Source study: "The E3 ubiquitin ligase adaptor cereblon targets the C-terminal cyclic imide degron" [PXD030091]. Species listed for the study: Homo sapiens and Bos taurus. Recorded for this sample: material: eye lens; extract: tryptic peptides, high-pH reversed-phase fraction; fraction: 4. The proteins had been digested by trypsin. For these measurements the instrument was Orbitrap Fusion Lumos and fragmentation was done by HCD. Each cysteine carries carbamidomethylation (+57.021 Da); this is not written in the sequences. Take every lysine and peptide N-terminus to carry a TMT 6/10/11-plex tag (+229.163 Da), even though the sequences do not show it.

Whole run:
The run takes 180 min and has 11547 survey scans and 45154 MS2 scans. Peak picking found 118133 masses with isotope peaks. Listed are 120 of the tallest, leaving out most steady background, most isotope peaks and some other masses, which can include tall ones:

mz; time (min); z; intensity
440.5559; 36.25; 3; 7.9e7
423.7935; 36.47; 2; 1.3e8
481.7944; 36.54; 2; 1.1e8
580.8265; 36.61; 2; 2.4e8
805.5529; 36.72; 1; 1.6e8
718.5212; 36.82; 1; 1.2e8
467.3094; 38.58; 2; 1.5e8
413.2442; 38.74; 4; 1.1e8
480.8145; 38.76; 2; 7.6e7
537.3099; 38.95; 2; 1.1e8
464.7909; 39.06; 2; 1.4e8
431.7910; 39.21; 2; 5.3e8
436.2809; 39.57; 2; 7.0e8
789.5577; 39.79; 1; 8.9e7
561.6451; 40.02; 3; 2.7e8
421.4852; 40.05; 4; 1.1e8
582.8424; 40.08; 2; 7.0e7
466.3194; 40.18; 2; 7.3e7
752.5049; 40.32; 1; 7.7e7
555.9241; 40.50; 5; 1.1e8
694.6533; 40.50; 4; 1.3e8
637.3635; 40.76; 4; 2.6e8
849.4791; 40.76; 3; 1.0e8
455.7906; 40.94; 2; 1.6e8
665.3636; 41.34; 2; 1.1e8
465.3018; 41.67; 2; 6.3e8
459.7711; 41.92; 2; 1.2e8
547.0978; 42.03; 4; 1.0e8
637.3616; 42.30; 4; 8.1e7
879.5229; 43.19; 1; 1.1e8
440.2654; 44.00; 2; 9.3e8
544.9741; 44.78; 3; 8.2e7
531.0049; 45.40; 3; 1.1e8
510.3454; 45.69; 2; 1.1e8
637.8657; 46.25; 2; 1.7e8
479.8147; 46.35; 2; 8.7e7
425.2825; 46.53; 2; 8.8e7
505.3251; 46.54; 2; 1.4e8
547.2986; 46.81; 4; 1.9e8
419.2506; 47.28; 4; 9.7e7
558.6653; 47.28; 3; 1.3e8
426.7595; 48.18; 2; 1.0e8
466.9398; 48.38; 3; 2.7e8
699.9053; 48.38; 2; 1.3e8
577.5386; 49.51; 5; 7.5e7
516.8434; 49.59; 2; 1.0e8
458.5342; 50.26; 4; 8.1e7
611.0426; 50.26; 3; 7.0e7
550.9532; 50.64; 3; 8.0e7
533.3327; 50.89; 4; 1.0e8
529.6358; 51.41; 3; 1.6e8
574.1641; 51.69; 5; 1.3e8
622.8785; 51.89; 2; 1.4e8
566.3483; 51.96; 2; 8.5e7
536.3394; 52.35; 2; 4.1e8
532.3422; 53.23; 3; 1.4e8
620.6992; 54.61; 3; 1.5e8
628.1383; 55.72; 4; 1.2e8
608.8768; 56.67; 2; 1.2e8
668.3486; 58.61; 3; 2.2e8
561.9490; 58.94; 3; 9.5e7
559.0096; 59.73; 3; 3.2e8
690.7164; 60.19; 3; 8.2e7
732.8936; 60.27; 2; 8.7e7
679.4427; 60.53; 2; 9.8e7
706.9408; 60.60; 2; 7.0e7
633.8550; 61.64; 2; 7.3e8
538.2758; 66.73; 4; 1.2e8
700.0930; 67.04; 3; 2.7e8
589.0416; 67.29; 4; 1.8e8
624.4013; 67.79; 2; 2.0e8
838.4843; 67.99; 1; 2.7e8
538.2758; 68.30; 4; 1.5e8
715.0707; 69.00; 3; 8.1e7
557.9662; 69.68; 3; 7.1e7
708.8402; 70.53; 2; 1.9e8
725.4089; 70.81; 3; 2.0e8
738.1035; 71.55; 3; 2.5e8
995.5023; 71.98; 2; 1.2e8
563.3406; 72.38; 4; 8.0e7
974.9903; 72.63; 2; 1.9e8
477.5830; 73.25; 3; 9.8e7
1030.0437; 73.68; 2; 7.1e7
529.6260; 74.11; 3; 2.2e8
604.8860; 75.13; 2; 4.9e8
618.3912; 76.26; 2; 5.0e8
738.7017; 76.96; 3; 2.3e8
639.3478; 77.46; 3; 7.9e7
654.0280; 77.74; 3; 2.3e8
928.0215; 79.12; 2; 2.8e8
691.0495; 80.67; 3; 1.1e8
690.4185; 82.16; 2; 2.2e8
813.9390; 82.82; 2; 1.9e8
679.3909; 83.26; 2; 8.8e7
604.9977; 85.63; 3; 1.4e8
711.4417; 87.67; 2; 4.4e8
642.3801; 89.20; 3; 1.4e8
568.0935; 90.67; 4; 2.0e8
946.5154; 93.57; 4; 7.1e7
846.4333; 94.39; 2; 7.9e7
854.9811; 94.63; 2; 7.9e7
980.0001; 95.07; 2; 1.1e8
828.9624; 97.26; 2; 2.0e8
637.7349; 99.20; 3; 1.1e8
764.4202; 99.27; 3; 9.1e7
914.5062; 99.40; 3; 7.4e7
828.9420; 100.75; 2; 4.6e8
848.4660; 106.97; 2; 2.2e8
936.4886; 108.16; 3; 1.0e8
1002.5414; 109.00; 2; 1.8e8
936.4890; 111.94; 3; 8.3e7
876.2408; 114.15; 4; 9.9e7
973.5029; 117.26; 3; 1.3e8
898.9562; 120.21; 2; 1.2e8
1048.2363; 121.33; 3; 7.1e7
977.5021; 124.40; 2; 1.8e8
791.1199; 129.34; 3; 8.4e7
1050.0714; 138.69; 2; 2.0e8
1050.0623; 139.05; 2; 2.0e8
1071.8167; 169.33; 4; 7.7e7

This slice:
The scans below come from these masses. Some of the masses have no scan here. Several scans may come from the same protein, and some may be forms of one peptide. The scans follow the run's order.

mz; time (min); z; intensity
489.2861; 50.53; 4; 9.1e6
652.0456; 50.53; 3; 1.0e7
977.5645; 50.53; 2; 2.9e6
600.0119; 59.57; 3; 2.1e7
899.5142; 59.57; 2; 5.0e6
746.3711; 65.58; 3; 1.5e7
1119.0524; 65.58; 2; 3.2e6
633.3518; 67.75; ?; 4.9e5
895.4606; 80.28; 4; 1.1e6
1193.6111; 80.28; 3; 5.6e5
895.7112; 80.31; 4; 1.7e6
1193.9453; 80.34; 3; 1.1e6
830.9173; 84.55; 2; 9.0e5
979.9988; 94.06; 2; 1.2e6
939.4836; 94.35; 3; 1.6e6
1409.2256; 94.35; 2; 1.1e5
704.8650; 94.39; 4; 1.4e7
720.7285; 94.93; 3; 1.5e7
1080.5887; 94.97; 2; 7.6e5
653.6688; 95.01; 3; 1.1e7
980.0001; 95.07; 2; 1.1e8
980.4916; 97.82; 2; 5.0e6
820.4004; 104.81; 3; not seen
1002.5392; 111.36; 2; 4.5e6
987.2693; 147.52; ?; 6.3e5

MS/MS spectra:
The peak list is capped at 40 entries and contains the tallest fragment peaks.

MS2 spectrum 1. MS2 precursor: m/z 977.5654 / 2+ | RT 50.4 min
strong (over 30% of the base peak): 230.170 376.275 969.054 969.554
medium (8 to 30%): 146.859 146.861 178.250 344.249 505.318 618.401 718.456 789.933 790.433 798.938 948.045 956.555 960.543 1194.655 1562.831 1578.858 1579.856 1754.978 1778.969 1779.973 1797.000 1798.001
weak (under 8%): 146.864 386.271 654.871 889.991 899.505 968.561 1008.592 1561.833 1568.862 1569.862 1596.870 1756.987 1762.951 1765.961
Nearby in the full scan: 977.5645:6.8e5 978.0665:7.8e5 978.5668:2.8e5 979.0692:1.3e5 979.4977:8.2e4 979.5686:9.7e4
Candidates:
- RAFRGEQYVLEK, very high
Source protein: Beta-crystallin B3 (CRYBB3, P19141)
Matched peaks: intact tag at 230.170 | y1 at 376.275 | b1 at 386.271 | y2 at 505.318 | y3 at 618.401 | b11++ at 789.933 | b11++ 13C at 790.433 | precursor-H2O++ at 968.561 | precursor-NH3++ at 969.054 | precursor-NH3++ 13C at 969.554 | y6 at 1008.592 | y8 at 1194.655 | b11-NH3 at 1561.833 | b11-NH3 13C at 1562.831 | y11 at 1568.862 | y11 13C at 1569.862 | b11 at 1578.858 | b11 13C at 1579.856

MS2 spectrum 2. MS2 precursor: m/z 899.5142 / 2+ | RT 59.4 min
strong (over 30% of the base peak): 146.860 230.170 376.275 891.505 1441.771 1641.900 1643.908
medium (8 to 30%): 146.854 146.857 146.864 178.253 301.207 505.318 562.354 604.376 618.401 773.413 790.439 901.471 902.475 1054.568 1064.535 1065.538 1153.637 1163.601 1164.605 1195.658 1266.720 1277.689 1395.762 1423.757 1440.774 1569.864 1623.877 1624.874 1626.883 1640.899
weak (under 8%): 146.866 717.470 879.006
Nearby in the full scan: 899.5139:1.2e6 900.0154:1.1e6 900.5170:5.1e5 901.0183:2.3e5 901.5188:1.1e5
Compared with scan 1, the neutral mass is about 156.10 Da lighter. The peaks in common include scan 1's y1, y2 and y3.
Candidates:
- AFRGEQYVLEK, very high
Source protein: Beta-crystallin B3 (CRYBB3, P19141)
Matched peaks: intact tag at 230.170 | b1 at 301.207 | y1 at 376.275 | y2 at 505.318 | b3 at 604.376 | y3 at 618.401 | y4 at 717.470 | b5-NH3 at 773.413 | b5 at 790.439 | b6-NH3 at 901.471 | b7-NH3 at 1064.535 | b8-NH3 at 1163.601

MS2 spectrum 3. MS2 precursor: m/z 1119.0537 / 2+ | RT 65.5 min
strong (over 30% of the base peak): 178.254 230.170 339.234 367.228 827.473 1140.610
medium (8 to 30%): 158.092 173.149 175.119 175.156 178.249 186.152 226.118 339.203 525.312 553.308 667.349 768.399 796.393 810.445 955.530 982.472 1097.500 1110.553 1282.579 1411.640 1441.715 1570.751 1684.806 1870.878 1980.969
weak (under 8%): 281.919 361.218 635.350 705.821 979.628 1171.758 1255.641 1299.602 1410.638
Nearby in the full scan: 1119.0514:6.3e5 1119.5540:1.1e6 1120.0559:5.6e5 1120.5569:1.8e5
Candidates:
- HWNEWDANQPQLQSVR, very high
Source protein: Beta-crystallin B3 (CRYBB3, P19141)
Matched peaks: y1-NH3 at 158.092 | y1 at 175.119 | internal-QP at 226.118 | intact tag at 230.170 | internal-PQL at 339.203 | a1 at 339.234 | y3 at 361.218 | b1 at 367.228 | a2 at 525.312 | b2 at 553.308 | b3 at 667.349 | b9++ at 705.821 | a4 at 768.399 | b4 at 796.393 | y7-NH3 at 810.445 | y7 at 827.473 | y8 at 955.530 | b5 at 982.472 | b6 at 1097.500 | y10 at 1140.610 | y11 at 1255.641 | b8 at 1282.579 | b9 at 1410.638 | b9 13C at 1411.640 | y12 at 1441.715 | y13 at 1570.751 | y14 at 1684.806 | y15 at 1870.878

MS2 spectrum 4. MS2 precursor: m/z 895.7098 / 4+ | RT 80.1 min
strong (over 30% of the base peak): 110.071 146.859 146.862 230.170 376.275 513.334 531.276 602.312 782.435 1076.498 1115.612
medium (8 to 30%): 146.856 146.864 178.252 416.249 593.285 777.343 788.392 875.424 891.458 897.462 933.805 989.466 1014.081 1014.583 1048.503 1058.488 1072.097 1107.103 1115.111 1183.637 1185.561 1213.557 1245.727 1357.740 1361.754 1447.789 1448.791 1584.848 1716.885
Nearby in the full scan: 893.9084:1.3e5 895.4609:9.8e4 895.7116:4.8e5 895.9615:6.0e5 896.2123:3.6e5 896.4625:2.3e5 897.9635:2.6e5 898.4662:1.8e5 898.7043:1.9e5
Candidates:
- WDAWSNSHHSDSLLSLRPLHIDGPDHK as its M+1 isotope, high
Source protein: Beta-crystallin B3 (CRYBB3, P19141)
Matched peaks: H immonium at 110.071 | intact tag at 230.170 | y1 at 376.275 | b1 at 416.249 | y2 at 513.334 | b2 at 531.276 | b3 at 602.312 | y5 at 782.435 | b4 at 788.392 | b5 at 875.424 | y6 at 897.462 | b6 at 989.466 | y16++ at 1014.081 | y16++ 13C at 1014.583 | a7 at 1048.503 | b7-H2O at 1058.488 | b7 at 1076.498 | y18++ at 1115.111 | y18++ 13C at 1115.612 | y19++ at 1183.637 | a8 at 1185.561 | b8 at 1213.557 | y10 at 1357.740

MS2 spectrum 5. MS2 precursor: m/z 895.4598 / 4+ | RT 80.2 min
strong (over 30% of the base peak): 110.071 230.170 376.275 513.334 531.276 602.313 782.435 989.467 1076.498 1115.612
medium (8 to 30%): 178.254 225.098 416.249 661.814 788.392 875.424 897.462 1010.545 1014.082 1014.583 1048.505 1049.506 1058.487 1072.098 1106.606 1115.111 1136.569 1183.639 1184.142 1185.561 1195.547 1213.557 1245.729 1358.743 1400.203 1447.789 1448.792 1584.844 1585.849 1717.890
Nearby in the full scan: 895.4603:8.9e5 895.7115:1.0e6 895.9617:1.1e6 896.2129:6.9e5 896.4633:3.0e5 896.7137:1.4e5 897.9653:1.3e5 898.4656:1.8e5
Candidates:
- WDAWSNSHHSDSLLSLRPLHIDGPDHK, very high
Source protein: Beta-crystallin B3 (CRYBB3, P19141)
Matched peaks: H immonium at 110.071 | internal-SH at 225.098 | intact tag at 230.170 | y1 at 376.275 | b1 at 416.249 | y2 at 513.334 | b2 at 531.276 | b3 at 602.313 | y5 at 782.435 | b4 at 788.392 | b5 at 875.424 | y6 at 897.462 | b6 at 989.467 | y7 at 1010.545 | y16++ at 1014.082 | a7 at 1048.505 | a7 13C at 1049.506 | b7-H2O at 1058.487 | b7 at 1076.498 | y18-NH3++ at 1106.606 | y18++ at 1115.111 | y18++ 13C at 1115.612 | y19++ at 1183.639 | y19++ 13C at 1184.142 | a8 at 1185.561 | b8-H2O at 1195.547 | b8 at 1213.557

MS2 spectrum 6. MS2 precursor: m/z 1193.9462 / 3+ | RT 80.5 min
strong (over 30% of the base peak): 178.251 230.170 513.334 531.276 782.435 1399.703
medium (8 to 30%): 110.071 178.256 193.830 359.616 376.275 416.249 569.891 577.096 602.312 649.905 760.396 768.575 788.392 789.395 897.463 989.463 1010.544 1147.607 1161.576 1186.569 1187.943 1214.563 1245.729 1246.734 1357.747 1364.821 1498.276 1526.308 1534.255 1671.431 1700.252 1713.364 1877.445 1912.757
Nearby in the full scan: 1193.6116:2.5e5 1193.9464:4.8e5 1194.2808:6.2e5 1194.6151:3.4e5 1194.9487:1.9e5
Against scan 5, this peptide measures about 1.01 Da heavier. Shared peaks include that scan's b2, b3, b4, y1, y2, y5, y6 and y7.
Candidates:
- WDAWSN[+0.9840]SHHSDSLLSLRPLHIDGPDHK, low
- WDAWSNSHHSDSLLSLRPLHIDGPDHK as its M+1 isotope, low
Source protein: Beta-crystallin B3 (CRYBB3, P19141)
Matched peaks for the leading candidate: H immonium at 110.071 | intact tag at 230.170 | y1 at 376.275 | b1 at 416.249 | y2 at 513.334 | b2 at 531.276 | b3 at 602.312 | a4 at 760.396 | y5 at 782.435 | b4 at 788.392 | y6 at 897.463 | y7 at 1010.544 | y8 at 1147.607 | precursor-H2O+++ at 1187.943 | y10 at 1357.747 | b22++ at 1399.703 | b25++ at 1534.255

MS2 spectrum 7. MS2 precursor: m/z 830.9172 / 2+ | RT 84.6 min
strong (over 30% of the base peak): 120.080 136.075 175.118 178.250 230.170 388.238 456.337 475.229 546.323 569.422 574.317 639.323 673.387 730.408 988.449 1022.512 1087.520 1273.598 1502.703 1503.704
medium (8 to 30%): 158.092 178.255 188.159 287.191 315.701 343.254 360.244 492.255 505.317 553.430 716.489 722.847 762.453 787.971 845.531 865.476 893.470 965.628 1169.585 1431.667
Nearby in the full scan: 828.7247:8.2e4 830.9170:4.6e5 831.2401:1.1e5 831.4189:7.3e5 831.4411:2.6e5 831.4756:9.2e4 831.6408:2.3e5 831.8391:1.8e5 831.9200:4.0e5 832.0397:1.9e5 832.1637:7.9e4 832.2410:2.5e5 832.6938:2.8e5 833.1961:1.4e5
Candidates:
- GTWVGYEFPGYR, very high
Source protein: Beta-crystallin B3 (CRYBB3, P19141)
Matched peaks: F immonium at 120.080 | Y immonium at 136.075 | y1-NH3 at 158.092 | y1 at 175.118 | intact tag at 230.170 | b1 at 287.191 | a2 at 360.244 | b2 at 388.238 | y4-NH3 at 475.229 | y4 at 492.255 | a3 at 546.323 | b3 at 574.317 | y5 at 639.323 | b4 at 673.387 | b5 at 730.408 | a6 at 865.476 | b6 at 893.470 | y8 at 988.449 | b7 at 1022.512 | y9 at 1087.520 | b8 at 1169.585 | y10 at 1273.598

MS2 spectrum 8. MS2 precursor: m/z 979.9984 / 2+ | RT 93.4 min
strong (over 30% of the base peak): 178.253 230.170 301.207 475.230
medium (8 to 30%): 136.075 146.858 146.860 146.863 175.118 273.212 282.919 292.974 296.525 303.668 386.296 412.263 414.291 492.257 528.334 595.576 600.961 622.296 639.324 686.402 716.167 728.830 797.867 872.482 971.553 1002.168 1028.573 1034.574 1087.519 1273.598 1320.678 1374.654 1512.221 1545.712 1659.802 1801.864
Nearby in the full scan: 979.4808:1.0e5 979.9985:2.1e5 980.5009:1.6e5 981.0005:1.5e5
Compared with scan 7, this peptide measures about 298.16 Da heavier. The peaks in common include scan 7's y1, y4, y5, y9 and y10. Moved by the same mass: that scan's b2 to 686.402 (b5 here), b3 to 872.482 (b6 here), b4 to 971.553 (b7 here), b5 to 1028.573 (b8 here), b7 to 1320.678 (b10 here).
Candidates:
- AINGTWVGYEFPGYR, very high
Source protein: Beta-crystallin B3 (CRYBB3, P19141)
Matched peaks: Y immonium at 136.075 | y1 at 175.118 | intact tag at 230.170 | a1 at 273.212 | b1 at 301.207 | a2 at 386.296 | b2 at 414.291 | y4-NH3 at 475.230 | y4 at 492.257 | b3 at 528.334 | y5-NH3 at 622.296 | y5 at 639.324 | b5 at 686.402 | b6 at 872.482 | b7 at 971.553 | b8 at 1028.573 | y9 at 1087.519 | y10 at 1273.598 | b10 at 1320.678 | y11 at 1374.654 | y13 at 1545.712

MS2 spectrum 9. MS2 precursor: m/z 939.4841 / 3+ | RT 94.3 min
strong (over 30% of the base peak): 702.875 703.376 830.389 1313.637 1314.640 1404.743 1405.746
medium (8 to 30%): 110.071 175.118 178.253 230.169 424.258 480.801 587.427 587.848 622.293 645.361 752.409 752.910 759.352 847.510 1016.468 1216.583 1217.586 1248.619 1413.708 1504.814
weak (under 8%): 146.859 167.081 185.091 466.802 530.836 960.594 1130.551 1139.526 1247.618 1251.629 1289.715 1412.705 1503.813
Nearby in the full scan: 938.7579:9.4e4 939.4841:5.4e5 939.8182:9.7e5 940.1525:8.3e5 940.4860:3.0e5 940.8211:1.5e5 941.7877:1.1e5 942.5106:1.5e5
Candidates:
- KMEIVDDDVPSLWAHGFQDR, very high
Source protein: Beta-crystallin B3 (CRYBB3, P19141)
Matched peaks: H immonium at 110.071 | internal-PS-H2O at 167.081 | y1 at 175.118 | internal-PS at 185.091 | intact tag at 230.169 | b3++ at 424.258 | b4++ at 480.801 | b1 at 587.427 | b6++ at 587.848 | y5 at 622.293 | b7++ at 645.361 | b8++ at 702.875 | b8++ 13C at 703.376 | b9++ at 752.409 | b9++ 13C at 752.910 | y6 at 759.352 | y7 at 830.389 | b3 at 847.510 | b4 at 960.594 | y8 at 1016.468 | y10 at 1216.583 | y10 13C at 1217.586 | b7 at 1289.715 | y11 at 1313.637 | y11 13C at 1314.640 | b8 at 1404.743 | b8 13C at 1405.746 | y12 at 1412.705 | y12 13C at 1413.708 | b9 at 1503.813 | b9 13C at 1504.814

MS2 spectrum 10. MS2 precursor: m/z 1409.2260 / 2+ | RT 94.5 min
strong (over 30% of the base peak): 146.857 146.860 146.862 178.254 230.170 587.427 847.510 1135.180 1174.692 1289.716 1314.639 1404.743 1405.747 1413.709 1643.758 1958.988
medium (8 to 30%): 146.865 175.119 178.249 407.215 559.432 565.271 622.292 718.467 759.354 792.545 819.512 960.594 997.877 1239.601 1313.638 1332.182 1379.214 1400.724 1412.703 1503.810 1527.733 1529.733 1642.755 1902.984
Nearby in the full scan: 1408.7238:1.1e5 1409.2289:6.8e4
Candidates:
- KMEIVDDDVPSLWAHGFQDR as its M+1 isotope, very high
Source protein: Beta-crystallin B3 (CRYBB3, P19141)
Matched peaks: y1 at 175.119 | intact tag at 230.170 | a1 at 559.432 | y4 at 565.271 | b1 at 587.427 | y5 at 622.292 | b2 at 718.467 | y6 at 759.354 | a3 at 819.512 | b3 at 847.510 | b4 at 960.594 | b6 at 1174.692 | b7 at 1289.716 | y11 at 1313.638 | y11 13C at 1314.639 | b8 at 1404.743 | b8 13C at 1405.747 | y12 at 1412.703 | y12 13C at 1413.709 | b9 at 1503.810 | y13 at 1527.733 | y14 at 1642.755 | y14 13C at 1643.758

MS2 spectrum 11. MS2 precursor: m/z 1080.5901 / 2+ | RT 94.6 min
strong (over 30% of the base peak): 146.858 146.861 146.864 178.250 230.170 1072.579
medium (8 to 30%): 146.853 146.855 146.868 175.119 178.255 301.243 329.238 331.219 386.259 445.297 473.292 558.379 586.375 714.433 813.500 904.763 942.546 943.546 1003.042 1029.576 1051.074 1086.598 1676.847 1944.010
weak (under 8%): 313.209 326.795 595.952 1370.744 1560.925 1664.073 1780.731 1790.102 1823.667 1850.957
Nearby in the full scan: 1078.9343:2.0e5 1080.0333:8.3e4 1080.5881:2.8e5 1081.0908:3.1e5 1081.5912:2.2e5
Candidates:
- VGSIQVESGPWLAFERR, very high
Source protein: Beta-crystallin B3 (CRYBB3, P19141)
Matched peaks: y1 at 175.119 | intact tag at 230.170 | a1 at 301.243 | y2-H2O at 313.209 | b1 at 329.238 | y2 at 331.219 | b2 at 386.259 | a3 at 445.297 | b3 at 473.292 | a4 at 558.379 | b4 at 586.375 | b5 at 714.433 | b6 at 813.500 | b7 at 942.546 | b7 13C at 943.546 | b8 at 1029.576 | b9 at 1086.598

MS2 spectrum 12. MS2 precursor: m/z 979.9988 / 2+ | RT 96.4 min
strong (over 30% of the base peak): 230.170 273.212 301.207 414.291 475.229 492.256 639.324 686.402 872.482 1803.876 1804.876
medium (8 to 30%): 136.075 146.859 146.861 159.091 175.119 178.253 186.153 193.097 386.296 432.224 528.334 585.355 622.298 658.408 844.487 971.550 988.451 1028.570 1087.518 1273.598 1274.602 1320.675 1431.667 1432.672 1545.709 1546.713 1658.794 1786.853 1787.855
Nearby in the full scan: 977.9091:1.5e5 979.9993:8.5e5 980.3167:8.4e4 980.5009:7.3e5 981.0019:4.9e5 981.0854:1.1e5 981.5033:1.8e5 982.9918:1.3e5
Same precursor as scan 8, but 3 min later. The peaks in common include scan 8's b8, b10, y1, y4, y5, y9, y10 and y13.
Candidates:
- AINGTWVGYEFPGYR, very high
Source protein: Beta-crystallin B3 (CRYBB3, P19141)
Matched peaks: Y immonium at 136.075 | W immonium at 159.091 | y1 at 175.119 | intact tag at 230.170 | a1 at 273.212 | b1 at 301.207 | a2 at 386.296 | b2 at 414.291 | y4-NH3 at 475.229 | y4 at 492.256 | b3 at 528.334 | b4 at 585.355 | y5-NH3 at 622.298 | y5 at 639.324 | a5 at 658.408 | b5 at 686.402 | a6 at 844.487 | b6 at 872.482 | b7 at 971.550 | y8 at 988.451 | b8 at 1028.570 | y9 at 1087.518 | y10 at 1273.598 | y10 13C at 1274.602 | b10 at 1320.675 | y12 at 1431.667 | y12 13C at 1432.672 | y13 at 1545.709 | y13 13C at 1546.713 | y14 at 1658.794

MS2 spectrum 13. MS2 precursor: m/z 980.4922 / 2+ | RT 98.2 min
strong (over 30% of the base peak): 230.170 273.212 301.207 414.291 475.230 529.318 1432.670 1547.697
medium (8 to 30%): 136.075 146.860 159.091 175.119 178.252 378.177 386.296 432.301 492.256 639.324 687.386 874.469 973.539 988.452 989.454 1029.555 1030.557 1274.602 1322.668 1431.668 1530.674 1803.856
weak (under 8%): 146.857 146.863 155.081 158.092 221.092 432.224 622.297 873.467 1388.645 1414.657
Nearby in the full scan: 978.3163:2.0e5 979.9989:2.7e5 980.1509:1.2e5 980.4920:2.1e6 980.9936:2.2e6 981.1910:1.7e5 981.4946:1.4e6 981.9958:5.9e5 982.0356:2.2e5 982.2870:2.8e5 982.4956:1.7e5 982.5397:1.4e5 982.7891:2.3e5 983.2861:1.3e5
Compared with scan 12, this peptide measures about 0.99 Da heavier. Shared peaks include scan 12's b1, b2, y1, y4, y5, y8 and y12. Shifted by that mass: scan 12's b3 to 529.318, b5 to 687.386, b6 to 873.467, b8 to 1029.555.
Candidates:
- AIN[+0.9840]GTWVGYEFPGYR, very high
Source protein: Beta-crystallin B3 (CRYBB3, P19141)
Matched peaks: Y immonium at 136.075 | internal-PG at 155.081 | y1-NH3 at 158.092 | W immonium at 159.091 | y1 at 175.119 | internal-GY at 221.092 | intact tag at 230.170 | a1 at 273.212 | b1 at 301.207 | y3-NH3 at 378.177 | a2 at 386.296 | b2 at 414.291 | y4-NH3 at 475.230 | y4 at 492.256 | b3 at 529.318 | y5-NH3 at 622.297 | y5 at 639.324 | b5 at 687.386 | b6 at 873.467 | y8 at 988.452 | y8 13C at 989.454 | b8 at 1029.555 | b8 13C at 1030.557 | y12 at 1431.668

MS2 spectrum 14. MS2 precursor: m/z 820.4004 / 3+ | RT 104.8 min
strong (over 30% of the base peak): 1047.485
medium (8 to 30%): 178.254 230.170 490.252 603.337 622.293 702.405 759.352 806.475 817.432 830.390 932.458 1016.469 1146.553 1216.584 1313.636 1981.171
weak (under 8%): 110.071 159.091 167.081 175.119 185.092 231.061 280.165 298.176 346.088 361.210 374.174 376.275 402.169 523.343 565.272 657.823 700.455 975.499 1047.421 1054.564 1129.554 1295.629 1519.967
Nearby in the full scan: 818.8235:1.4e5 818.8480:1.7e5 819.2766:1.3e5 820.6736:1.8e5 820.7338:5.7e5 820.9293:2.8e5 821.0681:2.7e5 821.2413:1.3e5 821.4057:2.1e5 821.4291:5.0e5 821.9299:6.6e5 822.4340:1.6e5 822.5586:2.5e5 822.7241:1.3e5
Against scan 9, the neutral mass is about 357.25 Da lighter. The peaks in common include that scan's y1, y5, y6, y7, y8, y10 and y11. Shifted by that mass: that scan's b3 to 490.252 (b2 here), b4 to 603.337 (b3 here), b7 to 932.458 (b6 here), b8 to 1047.485 (b7 here), b9 to 1146.553 (b8 here).
Candidates:
- MEIVDDDVPSLWAHGFQDR, very high
Source protein: Beta-crystallin B3 (CRYBB3, P19141)
Matched peaks: H immonium at 110.071 | W immonium at 159.091 | internal-PS-H2O at 167.081 | y1 at 175.119 | internal-PS at 185.092 | intact tag at 230.170 | internal-DD at 231.061 | internal-PSL-H2O at 280.165 | internal-PSL at 298.176 | internal-DDD at 346.088 | b1 at 361.210 | b2 at 490.252 | y4 at 565.272 | b3 at 603.337 | y5 at 622.293 | b4 at 702.405 | y6 at 759.352 | b5 at 817.432 | y7 at 830.390 | b6 at 932.458 | y8 at 1016.469 | b7 at 1047.485 | y9 at 1129.554 | b8 at 1146.553 | y10 at 1216.584 | y11-H2O at 1295.629 | y11 at 1313.636

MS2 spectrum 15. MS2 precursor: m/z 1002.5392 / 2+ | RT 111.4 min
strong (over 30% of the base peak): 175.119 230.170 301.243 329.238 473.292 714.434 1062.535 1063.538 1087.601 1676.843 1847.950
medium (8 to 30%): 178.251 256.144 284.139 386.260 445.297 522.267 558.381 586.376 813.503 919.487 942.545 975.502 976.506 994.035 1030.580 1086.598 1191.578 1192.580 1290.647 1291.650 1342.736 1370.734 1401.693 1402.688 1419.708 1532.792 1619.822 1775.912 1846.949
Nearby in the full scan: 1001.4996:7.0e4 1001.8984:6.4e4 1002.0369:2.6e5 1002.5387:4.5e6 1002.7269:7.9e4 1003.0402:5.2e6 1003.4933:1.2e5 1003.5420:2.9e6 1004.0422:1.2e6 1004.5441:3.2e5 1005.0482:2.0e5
Relative to scan 11, the neutral mass is about 156.10 Da lighter. The peaks in common include that scan's b2, b3, b4, b5, b6, b7, b9 and y1.
Candidates:
- VGSIQVESGPWLAFER, very high
Source protein: Beta-crystallin B3 (CRYBB3, P19141)
Matched peaks: y1 at 175.119 | intact tag at 230.170 | internal-PW-CO at 256.144 | internal-PW at 284.139 | a1 at 301.243 | b1 at 329.238 | b2 at 386.260 | a3 at 445.297 | b3 at 473.292 | y4 at 522.267 | a4 at 558.381 | b4 at 586.376 | b5 at 714.434 | b6 at 813.503 | b7 at 942.545 | y8 at 975.502 | precursor-NH3++ at 994.035 | y9 at 1062.535 | y9 13C at 1063.538 | b9 at 1086.598 | b9 13C at 1087.601 | y10 at 1191.578 | y11 at 1290.647

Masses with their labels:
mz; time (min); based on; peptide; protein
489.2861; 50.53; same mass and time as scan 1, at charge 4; RAFRGEQYVLEK; CRYBB3
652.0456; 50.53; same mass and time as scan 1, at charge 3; RAFRGEQYVLEK; CRYBB3
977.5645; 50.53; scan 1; RAFRGEQYVLEK; CRYBB3
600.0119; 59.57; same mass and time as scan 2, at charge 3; AFRGEQYVLEK; CRYBB3
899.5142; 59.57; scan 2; AFRGEQYVLEK; CRYBB3
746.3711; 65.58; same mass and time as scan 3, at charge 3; HWNEWDANQPQLQSVR; CRYBB3
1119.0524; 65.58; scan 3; HWNEWDANQPQLQSVR; CRYBB3
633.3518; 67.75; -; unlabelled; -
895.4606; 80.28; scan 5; WDAWSNSHHSDSLLSLRPLHIDGPDHK; CRYBB3
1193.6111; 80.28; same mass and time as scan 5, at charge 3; WDAWSNSHHSDSLLSLRPLHIDGPDHK; CRYBB3
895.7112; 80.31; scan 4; WDAWSNSHHSDSLLSLRPLHIDGPDHK as its M+1 isotope; CRYBB3
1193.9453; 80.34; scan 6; WDAWSN[+0.9840]SHHSDSLLSLRPLHIDGPDHK (uncertain); CRYBB3
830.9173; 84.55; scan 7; GTWVGYEFPGYR; CRYBB3
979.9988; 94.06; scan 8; AINGTWVGYEFPGYR; CRYBB3
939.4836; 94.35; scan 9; KMEIVDDDVPSLWAHGFQDR; CRYBB3
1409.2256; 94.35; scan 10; KMEIVDDDVPSLWAHGFQDR as its M+1 isotope; CRYBB3
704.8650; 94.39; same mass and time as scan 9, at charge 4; KMEIVDDDVPSLWAHGFQDR; CRYBB3
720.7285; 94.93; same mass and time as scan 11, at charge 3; VGSIQVESGPWLAFERR; CRYBB3
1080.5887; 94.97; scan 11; VGSIQVESGPWLAFERR; CRYBB3
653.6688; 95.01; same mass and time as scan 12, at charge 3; AINGTWVGYEFPGYR; CRYBB3
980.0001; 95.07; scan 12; AINGTWVGYEFPGYR; CRYBB3
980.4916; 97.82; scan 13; AIN[+0.9840]GTWVGYEFPGYR; CRYBB3
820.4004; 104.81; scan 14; MEIVDDDVPSLWAHGFQDR; CRYBB3
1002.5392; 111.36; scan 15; VGSIQVESGPWLAFER; CRYBB3
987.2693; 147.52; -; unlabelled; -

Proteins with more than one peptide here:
- Scans 1, 2, 3, 4, 5, 6, 7, 8, 9, 10, 11, 12, 13, 14 and 15: 10 peptides of Beta-crystallin B3 (CRYBB3, P19141). These scans cover residues 56-83, 89-115, 128-147, 153-167 and 180-195 of its 211 residues.